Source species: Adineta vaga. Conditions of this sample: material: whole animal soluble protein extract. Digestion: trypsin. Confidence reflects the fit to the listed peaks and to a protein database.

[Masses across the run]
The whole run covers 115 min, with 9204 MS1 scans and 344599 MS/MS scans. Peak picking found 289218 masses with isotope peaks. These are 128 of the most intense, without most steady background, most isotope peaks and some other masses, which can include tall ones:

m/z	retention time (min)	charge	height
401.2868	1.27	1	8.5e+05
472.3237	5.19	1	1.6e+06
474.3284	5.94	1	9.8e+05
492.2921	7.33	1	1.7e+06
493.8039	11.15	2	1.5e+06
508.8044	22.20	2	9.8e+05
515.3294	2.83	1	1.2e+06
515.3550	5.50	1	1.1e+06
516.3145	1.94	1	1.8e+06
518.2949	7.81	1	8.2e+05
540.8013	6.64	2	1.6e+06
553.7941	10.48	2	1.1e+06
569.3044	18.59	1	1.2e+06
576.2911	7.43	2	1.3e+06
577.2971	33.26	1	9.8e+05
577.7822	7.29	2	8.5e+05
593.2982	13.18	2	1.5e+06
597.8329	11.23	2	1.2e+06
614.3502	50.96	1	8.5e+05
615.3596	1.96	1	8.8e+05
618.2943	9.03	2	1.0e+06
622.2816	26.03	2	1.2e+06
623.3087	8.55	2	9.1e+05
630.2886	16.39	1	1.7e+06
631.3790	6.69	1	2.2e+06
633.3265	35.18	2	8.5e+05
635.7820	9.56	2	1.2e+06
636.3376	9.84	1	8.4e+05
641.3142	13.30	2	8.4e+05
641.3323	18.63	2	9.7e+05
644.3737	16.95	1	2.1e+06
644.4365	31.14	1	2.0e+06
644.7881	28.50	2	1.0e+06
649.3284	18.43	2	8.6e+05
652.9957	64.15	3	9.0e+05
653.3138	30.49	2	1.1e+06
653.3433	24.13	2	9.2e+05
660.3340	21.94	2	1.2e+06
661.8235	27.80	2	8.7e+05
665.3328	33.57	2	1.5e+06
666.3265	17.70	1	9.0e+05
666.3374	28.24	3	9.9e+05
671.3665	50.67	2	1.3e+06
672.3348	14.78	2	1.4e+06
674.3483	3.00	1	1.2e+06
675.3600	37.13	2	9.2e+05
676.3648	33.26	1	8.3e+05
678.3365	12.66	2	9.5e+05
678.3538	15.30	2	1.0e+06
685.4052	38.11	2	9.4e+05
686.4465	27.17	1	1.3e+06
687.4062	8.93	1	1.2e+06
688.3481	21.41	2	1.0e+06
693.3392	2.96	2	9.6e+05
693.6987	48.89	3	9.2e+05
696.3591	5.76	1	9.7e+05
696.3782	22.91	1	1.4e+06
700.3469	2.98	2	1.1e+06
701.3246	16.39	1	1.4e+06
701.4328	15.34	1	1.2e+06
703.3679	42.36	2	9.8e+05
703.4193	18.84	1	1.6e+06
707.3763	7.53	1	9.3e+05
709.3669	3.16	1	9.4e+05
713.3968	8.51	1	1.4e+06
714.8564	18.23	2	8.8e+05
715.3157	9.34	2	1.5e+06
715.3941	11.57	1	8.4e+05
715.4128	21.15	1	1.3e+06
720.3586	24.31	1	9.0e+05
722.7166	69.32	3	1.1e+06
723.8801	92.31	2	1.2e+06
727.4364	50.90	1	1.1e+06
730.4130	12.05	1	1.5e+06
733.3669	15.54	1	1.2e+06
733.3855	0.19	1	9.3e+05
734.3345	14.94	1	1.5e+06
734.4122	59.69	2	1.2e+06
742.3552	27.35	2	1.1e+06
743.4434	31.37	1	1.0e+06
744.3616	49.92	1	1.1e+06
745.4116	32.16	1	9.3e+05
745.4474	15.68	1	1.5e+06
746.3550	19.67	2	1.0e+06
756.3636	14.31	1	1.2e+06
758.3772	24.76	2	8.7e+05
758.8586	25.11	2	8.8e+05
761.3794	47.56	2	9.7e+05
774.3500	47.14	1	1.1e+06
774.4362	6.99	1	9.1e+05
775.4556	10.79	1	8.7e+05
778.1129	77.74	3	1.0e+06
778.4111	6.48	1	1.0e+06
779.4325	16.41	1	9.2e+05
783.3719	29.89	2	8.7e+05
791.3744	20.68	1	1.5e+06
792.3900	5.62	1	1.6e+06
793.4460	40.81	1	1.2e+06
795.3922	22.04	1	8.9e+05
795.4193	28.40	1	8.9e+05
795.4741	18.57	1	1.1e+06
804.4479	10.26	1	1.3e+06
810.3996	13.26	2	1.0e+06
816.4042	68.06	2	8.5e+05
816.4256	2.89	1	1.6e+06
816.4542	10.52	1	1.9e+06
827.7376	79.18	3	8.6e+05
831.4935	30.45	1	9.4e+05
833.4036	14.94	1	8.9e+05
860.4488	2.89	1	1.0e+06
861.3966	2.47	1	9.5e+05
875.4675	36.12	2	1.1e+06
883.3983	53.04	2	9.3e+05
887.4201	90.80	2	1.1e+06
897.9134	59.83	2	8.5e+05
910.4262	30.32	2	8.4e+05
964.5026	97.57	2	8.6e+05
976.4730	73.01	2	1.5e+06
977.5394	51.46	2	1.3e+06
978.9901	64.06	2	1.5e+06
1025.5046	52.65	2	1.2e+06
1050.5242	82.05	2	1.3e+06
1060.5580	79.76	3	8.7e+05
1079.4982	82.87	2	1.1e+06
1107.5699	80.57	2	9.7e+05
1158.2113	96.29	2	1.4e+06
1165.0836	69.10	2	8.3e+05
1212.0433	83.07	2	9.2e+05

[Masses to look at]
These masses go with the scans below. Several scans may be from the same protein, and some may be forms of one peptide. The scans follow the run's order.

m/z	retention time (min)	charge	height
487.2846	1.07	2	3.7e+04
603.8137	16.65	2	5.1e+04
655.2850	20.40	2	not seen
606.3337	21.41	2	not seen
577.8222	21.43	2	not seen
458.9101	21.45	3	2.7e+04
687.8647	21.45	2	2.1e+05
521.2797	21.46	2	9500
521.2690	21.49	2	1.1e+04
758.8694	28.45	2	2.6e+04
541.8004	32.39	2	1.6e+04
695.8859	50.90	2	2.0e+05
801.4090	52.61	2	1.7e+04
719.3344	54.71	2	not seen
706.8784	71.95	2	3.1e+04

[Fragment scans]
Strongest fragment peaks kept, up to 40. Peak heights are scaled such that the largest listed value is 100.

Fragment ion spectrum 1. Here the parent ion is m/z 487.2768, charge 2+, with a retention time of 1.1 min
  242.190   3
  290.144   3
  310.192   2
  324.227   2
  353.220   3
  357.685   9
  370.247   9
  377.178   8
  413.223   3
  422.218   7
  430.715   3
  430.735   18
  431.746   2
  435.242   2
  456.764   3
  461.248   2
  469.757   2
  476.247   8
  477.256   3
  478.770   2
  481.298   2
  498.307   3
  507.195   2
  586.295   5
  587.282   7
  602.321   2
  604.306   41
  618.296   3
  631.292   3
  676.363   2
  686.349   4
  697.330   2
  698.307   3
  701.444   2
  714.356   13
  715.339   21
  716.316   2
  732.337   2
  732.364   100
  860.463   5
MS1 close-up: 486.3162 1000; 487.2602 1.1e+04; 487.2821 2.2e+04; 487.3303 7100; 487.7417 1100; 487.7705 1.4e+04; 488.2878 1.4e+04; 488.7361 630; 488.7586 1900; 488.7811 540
Marked peaks:
290.144: y2 +DR
377.178: y3 +S
476.247: y4 +V
604.306: y5 +Q
732.364: y6 +Q
860.463: y7 +K
430.735: y7^2
242.190: b2 +LK
370.247: b3 +Q
498.307: b4 +Q
586.295: y5-H2O
587.282: y5-NH3
714.356: y6-H2O
715.339: y6-NH3
357.685: y6-H2O^2
422.218: y7-NH3^2
353.220: b3-NH3
478.770: precursor-NH3^2
Best match: LKQQVSDR
How sure: 99%
Source protein: Nucleolar protein 56 (EDS130_LOCUS5960, A0A813UGU8, Adineta ricciae)

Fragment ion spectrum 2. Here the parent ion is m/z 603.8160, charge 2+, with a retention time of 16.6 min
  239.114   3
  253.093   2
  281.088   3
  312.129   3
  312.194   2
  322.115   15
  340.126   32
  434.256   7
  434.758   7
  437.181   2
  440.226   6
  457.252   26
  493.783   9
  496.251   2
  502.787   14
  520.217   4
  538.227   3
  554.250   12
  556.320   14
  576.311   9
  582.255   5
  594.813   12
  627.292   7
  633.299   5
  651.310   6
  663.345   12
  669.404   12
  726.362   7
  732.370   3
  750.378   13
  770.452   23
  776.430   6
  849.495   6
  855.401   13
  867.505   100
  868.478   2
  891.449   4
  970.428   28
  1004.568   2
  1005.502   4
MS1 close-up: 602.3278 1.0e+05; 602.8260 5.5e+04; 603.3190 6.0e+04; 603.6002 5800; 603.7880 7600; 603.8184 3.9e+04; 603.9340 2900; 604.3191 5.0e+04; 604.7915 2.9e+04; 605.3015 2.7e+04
Marked peaks: -
Best match: unidentified

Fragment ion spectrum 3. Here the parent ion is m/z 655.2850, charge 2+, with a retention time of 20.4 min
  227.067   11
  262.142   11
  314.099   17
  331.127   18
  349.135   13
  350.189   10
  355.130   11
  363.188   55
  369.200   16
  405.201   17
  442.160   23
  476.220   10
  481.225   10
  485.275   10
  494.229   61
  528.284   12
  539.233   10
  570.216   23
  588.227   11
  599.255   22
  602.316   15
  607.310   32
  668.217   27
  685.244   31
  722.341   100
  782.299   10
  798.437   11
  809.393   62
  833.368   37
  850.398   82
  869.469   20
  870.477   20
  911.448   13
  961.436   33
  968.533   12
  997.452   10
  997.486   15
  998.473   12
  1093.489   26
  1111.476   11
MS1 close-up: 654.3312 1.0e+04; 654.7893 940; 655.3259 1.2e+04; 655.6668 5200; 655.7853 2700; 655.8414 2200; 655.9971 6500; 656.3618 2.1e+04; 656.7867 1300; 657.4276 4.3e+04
Marked peaks: -
Best match: not identified

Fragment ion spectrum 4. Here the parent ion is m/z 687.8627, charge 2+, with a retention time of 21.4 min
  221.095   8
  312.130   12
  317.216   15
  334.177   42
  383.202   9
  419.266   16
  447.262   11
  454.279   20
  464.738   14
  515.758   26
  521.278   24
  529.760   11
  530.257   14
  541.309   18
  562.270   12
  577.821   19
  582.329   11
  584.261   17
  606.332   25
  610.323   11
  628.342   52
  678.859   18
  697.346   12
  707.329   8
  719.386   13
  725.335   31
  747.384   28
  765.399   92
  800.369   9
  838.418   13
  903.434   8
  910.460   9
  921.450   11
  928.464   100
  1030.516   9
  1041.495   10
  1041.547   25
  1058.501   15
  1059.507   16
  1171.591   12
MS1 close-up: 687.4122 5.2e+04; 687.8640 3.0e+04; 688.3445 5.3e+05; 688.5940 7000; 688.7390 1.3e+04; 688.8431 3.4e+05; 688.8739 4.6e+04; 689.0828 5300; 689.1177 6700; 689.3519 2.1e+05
Marked peaks:
317.216: y3 +IGK
454.279: y4 +H
541.309: y5 +S
628.342: y6 +S
765.399: y7 +H
383.202: y7^2
928.464: y8 +Y
464.738: y8^2
1041.547: y9 +I
521.278: y9^2
577.821: y10^2 +L
606.332: y11^2 +G
221.095: b2 +YG
334.177: b3 +L
447.262: b4 +I
610.323: b5 +Y
747.384: b6 +H
921.450: b8 +SS
1058.501: b9 +H
529.760: b9^2
1171.591: b10 +I
910.460: y8-H2O
903.434: b8-H2O
419.266: a4
582.329: a5
719.386: a6
1030.516: a9
678.859: precursor-H2O^2
312.130: int HSS
530.257: b9^2 isotope
1059.507: b9 isotope
Best match: YGLIYHSSHIGK
How sure: 99%
Source protein: Nucleolar protein 56 (EDS130_LOCUS5960, A0A813UGU8, Adineta ricciae)

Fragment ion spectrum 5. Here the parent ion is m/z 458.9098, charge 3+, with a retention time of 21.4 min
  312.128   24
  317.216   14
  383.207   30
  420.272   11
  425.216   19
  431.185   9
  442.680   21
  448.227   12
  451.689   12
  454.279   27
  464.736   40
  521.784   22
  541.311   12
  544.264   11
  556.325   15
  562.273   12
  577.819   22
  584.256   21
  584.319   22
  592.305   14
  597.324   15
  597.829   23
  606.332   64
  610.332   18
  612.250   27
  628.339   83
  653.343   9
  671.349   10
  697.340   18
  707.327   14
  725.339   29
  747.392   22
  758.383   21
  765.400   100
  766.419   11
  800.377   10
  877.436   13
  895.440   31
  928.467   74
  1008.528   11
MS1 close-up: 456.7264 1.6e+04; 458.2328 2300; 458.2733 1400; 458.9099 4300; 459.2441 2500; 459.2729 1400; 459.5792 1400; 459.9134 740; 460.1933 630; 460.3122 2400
The same neutral mass as scan 4, at another charge and at about the same time. Recurring here: that scan's y5, y6, y7, y7^2, y8, y8^2, y10^2 and y11^2.
Marked peaks:
317.216: y3 +IGK
454.279: y4 +H
541.311: y5 +S
628.339: y6 +S
765.400: y7 +H
383.207: y7^2
928.467: y8 +Y
464.736: y8^2
577.819: y10^2 +LI
606.332: y11^2 +G
610.332: b5
747.392: b6 +H
597.324: y11-H2O^2
597.829: y11-NH3^2
592.305: b5-H2O
312.128: int HSS
425.216: int SSHI
Best match: YGLIYHSSHIGK
How sure: 99%
Source protein: Nucleolar protein 56 (EDS130_LOCUS5960, A0A813UGU8, Adineta ricciae)

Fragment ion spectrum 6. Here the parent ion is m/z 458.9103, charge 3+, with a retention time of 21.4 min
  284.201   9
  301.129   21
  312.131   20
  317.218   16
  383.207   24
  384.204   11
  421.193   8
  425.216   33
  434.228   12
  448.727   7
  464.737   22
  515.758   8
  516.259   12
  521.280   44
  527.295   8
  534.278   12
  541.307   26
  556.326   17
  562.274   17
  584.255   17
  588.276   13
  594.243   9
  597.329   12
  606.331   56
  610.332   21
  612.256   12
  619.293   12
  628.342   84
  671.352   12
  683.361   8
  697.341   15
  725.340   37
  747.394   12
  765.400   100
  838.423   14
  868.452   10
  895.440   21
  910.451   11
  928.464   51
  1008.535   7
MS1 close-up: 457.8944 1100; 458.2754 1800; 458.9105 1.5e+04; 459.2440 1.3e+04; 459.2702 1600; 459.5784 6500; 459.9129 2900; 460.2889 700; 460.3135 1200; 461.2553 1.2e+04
Same precursor as scan 5 and at about the same time. Recurring here: that scan's y3, y5, y6, y7, y7^2, y8, y8^2 and y11^2.
Marked peaks:
317.218: y3 +IGK
541.307: y5 +SH
628.342: y6 +S
765.400: y7 +H
383.207: y7^2
928.464: y8 +Y
464.737: y8^2
521.280: y9^2 +I
606.331: y11^2 +GL
610.332: b5
747.394: b6 +H
910.451: y8-H2O
597.329: y11-H2O^2
301.129: int YH
312.131: int HSS
425.216: int SSHI
527.295: int LIYH
Best match: YGLIYHSSHIGK
How sure: 99%
Source protein: Nucleolar protein 56 (EDS130_LOCUS5960, A0A813UGU8, Adineta ricciae)

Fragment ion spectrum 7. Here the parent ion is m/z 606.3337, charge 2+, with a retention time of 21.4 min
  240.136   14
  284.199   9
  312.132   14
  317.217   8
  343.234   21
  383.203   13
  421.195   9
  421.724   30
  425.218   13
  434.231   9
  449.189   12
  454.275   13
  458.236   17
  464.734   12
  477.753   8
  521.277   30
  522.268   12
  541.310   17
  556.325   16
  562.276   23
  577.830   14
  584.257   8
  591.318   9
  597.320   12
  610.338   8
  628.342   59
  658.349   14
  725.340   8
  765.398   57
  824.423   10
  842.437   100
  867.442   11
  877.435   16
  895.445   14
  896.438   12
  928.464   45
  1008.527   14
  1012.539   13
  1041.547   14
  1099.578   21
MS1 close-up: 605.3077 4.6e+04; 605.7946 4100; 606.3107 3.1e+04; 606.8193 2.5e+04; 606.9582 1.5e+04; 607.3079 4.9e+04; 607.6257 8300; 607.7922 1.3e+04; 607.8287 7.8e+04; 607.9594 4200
Compared with scan 5, the neutral mass is about 163.05 Da lighter. Shared peaks include scan 5's y3, y4, y5, y6, y7, y7^2, y8 and y8^2.
Marked peaks:
317.217: y3 +IGK
454.275: y4 +H
541.310: y5 +S
628.342: y6 +S
765.398: y7 +H
383.203: y7^2
928.464: y8 +Y
464.734: y8^2
1041.547: y9 +I
521.277: y9^2
284.199: b3 +GLI
895.445: b8
1008.527: b9 +I
610.338: y6-H2O
877.435: b8-H2O
867.442: a8
597.320: precursor-H2O^2
312.132: int HSS
449.189: int HSSH
Best match: GLIYHSSHIGK
How sure: 99%
Source protein: Nucleolar protein 56 (EDS130_LOCUS5960, A0A813UGU8, Adineta ricciae)

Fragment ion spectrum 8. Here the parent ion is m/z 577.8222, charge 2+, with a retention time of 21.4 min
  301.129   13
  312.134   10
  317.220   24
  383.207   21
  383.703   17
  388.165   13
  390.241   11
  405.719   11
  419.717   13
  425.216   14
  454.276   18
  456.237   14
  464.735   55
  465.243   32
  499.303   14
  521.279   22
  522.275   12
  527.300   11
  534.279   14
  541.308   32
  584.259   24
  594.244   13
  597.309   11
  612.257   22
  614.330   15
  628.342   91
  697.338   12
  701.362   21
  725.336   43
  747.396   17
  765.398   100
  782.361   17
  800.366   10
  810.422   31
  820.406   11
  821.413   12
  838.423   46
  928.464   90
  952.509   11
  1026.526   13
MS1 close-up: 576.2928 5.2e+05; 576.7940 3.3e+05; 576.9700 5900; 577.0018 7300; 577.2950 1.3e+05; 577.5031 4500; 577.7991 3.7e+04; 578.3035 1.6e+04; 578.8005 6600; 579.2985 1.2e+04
Against scan 7, the neutral mass is about 57.02 Da lighter. The peaks in common include that scan's y4, y5, y6, y7, y7^2, y8, y8^2 and y9^2. Moved by the same mass: scan 7's b8 to 838.423 (b7 here).
Marked peaks:
317.220: y3 +IGK
454.276: y4 +H
541.308: y5 +S
628.342: y6 +S
765.398: y7 +H
383.207: y7^2
928.464: y8 +Y
464.735: y8^2
521.279: y9^2 +I
390.241: b3 +LIY
527.300: b4 +H
614.330: b5 +S
701.362: b6 +S
838.423: b7 +H
419.717: b7^2
747.396: y7-H2O
820.406: b7-H2O
499.303: a4
810.422: a7
301.129: int YH
388.165: int YHS
425.216: int SSHI
Best match: LIYHSSHIGK
How sure: 99%
Source protein: Nucleolar protein 56 (EDS130_LOCUS5960, A0A813UGU8, Adineta ricciae)

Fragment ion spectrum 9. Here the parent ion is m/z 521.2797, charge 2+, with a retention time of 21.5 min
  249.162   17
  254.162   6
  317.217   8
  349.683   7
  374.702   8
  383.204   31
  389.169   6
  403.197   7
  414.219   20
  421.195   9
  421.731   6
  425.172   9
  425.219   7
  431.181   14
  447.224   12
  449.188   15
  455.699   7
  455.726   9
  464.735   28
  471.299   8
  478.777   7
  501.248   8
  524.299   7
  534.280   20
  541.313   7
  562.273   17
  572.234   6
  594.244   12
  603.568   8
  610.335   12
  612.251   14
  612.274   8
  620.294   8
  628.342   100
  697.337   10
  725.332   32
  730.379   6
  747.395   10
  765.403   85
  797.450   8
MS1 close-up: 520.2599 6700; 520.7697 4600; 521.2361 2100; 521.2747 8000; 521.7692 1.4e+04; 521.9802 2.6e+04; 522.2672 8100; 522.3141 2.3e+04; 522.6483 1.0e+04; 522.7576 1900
Against scan 8, this peptide measures about 113.08 Da lighter. Shared peaks include that scan's y3, y5, y6, y7, y7^2 and y8^2. Shifted by that mass: that scan's b4 to 414.219 (b3 here), b5 to 501.248 (b4 here), b7 to 725.332 (b6 here).
Marked peaks:
317.217: y3 +IGK
541.313: y5 +SH
628.342: y6 +S
765.403: y7 +H
383.204: y7^2
464.735: y8^2 +Y
414.219: b3 +IYH
501.248: b4 +S
725.332: b6 +SH
610.335: y6-H2O
747.395: y7-H2O
455.726: y8-H2O^2
249.162: a2
697.337: a6
449.188: int HSSH
Best match: IYHSSHIGK
How sure: 99%
Source protein: Nucleolar protein 56 (EDS130_LOCUS5960, A0A813UGU8, Adineta ricciae)

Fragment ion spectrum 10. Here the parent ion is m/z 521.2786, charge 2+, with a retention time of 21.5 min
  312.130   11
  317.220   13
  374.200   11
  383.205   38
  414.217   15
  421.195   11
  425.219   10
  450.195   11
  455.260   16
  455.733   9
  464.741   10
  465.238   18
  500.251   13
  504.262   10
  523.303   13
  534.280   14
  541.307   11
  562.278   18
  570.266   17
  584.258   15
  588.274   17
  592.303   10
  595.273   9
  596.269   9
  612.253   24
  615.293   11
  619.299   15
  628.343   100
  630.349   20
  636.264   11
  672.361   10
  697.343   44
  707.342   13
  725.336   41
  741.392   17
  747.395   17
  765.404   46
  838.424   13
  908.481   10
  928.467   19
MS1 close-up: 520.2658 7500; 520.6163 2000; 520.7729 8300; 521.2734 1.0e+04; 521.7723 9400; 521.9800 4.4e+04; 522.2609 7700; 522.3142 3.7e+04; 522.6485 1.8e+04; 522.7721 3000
Same precursor as scan 9 and at about the same time. Shared peaks include that scan's b3, b6, y3, y5, y6, y7, y7^2 and y8^2.
Marked peaks:
317.220: y3 +IGK
541.307: y5 +SH
628.343: y6 +S
765.404: y7 +H
383.205: y7^2
928.467: y8 +Y
464.741: y8^2
414.217: b3 +IYH
725.336: b6 +SSH
838.424: b7 +I
523.303: y5-H2O
747.395: y7-H2O
374.200: y7-H2O^2
455.733: y8-H2O^2
570.266: b5-H2O
697.343: a6
312.130: int HSS
425.219: int SSHI
Best match: IYHSSHIGK
How sure: 99%
Source protein: Nucleolar protein 56 (EDS130_LOCUS5960, A0A813UGU8, Adineta ricciae)

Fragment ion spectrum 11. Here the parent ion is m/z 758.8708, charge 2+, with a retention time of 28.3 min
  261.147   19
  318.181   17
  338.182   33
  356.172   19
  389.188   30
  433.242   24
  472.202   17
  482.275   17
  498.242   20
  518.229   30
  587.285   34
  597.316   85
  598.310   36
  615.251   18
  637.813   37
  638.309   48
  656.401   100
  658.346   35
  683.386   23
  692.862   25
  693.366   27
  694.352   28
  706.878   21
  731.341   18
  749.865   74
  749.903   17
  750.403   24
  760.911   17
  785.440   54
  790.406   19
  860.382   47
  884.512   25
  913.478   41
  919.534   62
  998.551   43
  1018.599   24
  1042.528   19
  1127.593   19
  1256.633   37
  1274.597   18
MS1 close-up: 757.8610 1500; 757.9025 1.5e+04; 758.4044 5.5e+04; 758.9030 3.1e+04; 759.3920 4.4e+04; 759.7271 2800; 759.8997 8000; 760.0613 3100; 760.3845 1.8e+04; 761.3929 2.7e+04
Marked peaks:
433.242: y4
683.386: y6 +HL
913.478: y8 +ET
1042.528: y9 +E
587.285: y10^2 +M
1274.597: y11 +T
637.813: y11^2
694.352: y12^2 +I
749.865: precursor-H2O^2
638.309: y11^2 isotope
Best match: EITMEETHLASQK
How sure: 99%
Source protein: Uncharacterized protein (EDS130_LOCUS26234, A0A813WLT9, Adineta ricciae)

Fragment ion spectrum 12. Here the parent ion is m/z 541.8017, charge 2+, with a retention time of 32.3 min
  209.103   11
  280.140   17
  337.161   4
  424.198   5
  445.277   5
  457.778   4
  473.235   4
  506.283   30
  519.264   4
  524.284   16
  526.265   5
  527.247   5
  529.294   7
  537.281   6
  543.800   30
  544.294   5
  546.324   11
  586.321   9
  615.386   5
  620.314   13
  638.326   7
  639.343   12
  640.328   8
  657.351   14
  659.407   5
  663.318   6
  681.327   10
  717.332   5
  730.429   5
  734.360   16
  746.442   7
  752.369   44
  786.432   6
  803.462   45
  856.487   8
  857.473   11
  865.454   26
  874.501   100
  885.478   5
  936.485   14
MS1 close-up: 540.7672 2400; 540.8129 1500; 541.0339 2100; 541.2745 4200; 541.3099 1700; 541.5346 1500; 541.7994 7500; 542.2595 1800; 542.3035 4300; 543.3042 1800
Marked peaks:
445.277: y4
546.324: y5 +T
659.407: y6 +L
746.442: y7 +S
803.462: y8 +G
874.501: y9 +A
506.283: y10^2 +H
209.103: b2 +AH
280.140: b3 +A
337.161: b4 +G
424.198: b5 +S
537.281: b6 +L
638.326: b7 +T
752.369: b8 +N
865.454: b9 +L
936.485: b10 +A
529.294: y5-NH3
786.432: y8-NH3
856.487: y9-H2O
857.473: y9-NH3
519.264: b6-H2O
620.314: b7-H2O
734.360: b8-H2O
Best match: AHAGSLTNLAK
How sure: 99%
Source protein: Nucleolar protein 56 (EDS130_LOCUS5960, A0A813UGU8, Adineta ricciae)

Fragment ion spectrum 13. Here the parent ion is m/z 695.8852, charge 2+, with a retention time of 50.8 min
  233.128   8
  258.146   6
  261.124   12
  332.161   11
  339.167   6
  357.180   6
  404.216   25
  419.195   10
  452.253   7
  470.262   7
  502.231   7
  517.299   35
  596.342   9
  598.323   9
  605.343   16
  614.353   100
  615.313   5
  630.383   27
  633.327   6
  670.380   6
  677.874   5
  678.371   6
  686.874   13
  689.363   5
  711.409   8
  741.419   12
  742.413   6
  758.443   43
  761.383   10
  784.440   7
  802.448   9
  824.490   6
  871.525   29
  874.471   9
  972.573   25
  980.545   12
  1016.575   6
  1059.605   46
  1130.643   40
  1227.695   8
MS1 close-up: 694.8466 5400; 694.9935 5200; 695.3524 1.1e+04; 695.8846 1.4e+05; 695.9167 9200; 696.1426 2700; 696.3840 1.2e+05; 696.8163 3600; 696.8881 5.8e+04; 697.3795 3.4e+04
Marked peaks:
404.216: y4
517.299: y5 +L
630.383: y6 +I
758.443: y7 +Q
871.525: y8 +I
972.573: y9 +T
1059.605: y10 +S
1130.643: y11 +A
1227.695: y12 +P
614.353: y12^2
261.124: b2 +YP
332.161: b3 +A
419.195: b4 +S
633.327: b6 +TI
761.383: b7 +Q
874.471: b8 +I
258.146: y2-H2O
741.419: y7-NH3
605.343: y12-H2O^2
502.231: b5-H2O
615.313: b6-H2O
233.128: a2
686.874: precursor-H2O^2
357.180: int PAST
470.262: int PASTI
598.323: int PASTIQ
Best match: YPASTIQILGAEK
How sure: 99%
Source protein: Nucleolar protein 56 (EDS130_LOCUS5960, A0A813UGU8, Adineta ricciae)

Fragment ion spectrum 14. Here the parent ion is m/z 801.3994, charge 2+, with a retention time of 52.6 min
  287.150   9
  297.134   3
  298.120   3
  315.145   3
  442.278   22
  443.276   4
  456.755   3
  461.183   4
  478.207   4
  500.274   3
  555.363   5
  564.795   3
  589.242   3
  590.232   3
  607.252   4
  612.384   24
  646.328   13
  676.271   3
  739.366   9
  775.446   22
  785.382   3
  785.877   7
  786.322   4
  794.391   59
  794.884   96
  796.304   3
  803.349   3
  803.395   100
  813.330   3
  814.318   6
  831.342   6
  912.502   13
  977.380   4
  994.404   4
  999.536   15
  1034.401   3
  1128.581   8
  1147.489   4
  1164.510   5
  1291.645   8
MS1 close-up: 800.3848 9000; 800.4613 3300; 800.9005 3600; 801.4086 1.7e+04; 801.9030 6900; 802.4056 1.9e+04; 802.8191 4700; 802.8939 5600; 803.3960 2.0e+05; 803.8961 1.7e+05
Marked peaks: -
Best match: no confident match

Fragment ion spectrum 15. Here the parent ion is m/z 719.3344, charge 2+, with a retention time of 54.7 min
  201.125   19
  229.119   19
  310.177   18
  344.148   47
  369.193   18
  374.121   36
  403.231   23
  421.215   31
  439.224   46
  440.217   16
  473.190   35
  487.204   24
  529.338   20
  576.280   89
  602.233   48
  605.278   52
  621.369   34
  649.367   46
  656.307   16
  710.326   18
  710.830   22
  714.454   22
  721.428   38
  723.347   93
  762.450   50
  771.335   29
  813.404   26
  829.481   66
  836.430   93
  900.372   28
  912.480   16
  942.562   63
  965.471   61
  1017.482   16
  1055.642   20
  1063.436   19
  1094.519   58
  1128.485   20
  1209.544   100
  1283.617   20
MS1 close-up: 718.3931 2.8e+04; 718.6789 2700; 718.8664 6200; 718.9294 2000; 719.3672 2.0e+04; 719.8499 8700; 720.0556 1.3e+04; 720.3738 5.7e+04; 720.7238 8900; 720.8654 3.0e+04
Marked peaks:
310.177: y2 +YK
439.224: y3 +E
576.280: y4 +H
723.347: y5 +F
836.430: y6 +L
965.471: y7 +E
1094.519: y8 +E
1209.544: y9 +D
605.278: y9^2
229.119: b2 +DI
344.148: b3 +D
473.190: b4 +E
602.233: b5 +E
1128.485: b9
421.215: y3-H2O
201.125: a2
710.326: precursor-H2O^2
374.121: int DEE
487.204: int IDEE
710.830: precursor-H2O^2 isotope
Best match: DIDEELFHEYK
How sure: 99%
Source protein: NAD(P)H-hydrate epimerase (EDS130_LOCUS20001, A0A815AUP7, Adineta ricciae)

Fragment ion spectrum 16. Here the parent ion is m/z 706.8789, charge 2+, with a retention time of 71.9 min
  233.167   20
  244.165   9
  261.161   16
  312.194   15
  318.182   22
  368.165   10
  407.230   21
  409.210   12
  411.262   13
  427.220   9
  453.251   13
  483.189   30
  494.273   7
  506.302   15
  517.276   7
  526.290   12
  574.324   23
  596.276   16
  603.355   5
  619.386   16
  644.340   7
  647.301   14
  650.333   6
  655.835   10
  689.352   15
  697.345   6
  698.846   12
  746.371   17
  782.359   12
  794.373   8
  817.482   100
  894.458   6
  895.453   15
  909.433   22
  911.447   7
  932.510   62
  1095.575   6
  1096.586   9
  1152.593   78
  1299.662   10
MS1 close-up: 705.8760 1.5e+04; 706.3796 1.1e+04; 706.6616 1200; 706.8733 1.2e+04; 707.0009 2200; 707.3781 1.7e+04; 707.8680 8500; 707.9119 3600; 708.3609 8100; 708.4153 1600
Marked peaks:
244.165: y2 +PK
407.230: y3 +Y
506.302: y4 +V
932.510: y8
1095.575: y9 +Y
1152.593: y10 +G
1299.662: y11 +F
650.333: y11^2
261.161: b2 +LF
318.182: b3 +G
233.167: a2
427.220: int EPTV
Best match: LFGYEPTVVYPK
How sure: 95%
Source protein: NAD(P)H-hydrate epimerase (EDS130_LOCUS20001, A0A815AUP7, Adineta ricciae)

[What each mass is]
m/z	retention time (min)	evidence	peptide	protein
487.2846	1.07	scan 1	LKQQVSDR	Nucleolar protein 56 (A0A813UGU8)
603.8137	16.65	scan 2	unknown	-
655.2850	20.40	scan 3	unknown	-
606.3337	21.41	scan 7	GLIYHSSHIGK	Nucleolar protein 56 (A0A813UGU8)
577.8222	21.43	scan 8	LIYHSSHIGK	Nucleolar protein 56 (A0A813UGU8)
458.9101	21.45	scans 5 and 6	YGLIYHSSHIGK	Nucleolar protein 56 (A0A813UGU8)
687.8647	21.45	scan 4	YGLIYHSSHIGK	Nucleolar protein 56 (A0A813UGU8)
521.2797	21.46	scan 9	IYHSSHIGK	Nucleolar protein 56 (A0A813UGU8)
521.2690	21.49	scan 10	IYHSSHIGK	Nucleolar protein 56 (A0A813UGU8)
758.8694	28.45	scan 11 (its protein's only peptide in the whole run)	EITMEETHLASQK	Uncharacterized protein (A0A813WLT9) (rests on one peptide)
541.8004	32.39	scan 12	AHAGSLTNLAK	Nucleolar protein 56 (A0A813UGU8)
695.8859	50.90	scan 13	YPASTIQILGAEK	Nucleolar protein 56 (A0A813UGU8)
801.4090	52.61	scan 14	unknown	-
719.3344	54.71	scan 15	DIDEELFHEYK	NAD(P)H-hydrate epimerase (A0A815AUP7)
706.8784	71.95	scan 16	LFGYEPTVVYPK	NAD(P)H-hydrate epimerase (A0A815AUP7)

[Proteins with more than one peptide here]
- Scans 1, 4, 5, 6, 7, 8, 9, 10, 12 and 13: 7 peptides of Nucleolar protein 56 (EDS130_LOCUS5960, A0A813UGU8, Adineta ricciae). These scans cover residues 312-335, 350-361 and 399-406 of its 477 residues.
- Scans 15 and 16: 2 peptides of NAD(P)H-hydrate epimerase (EDS130_LOCUS20001, A0A815AUP7, Adineta ricciae). These scans cover residues 16-26 and 79-90 of its 232 residues.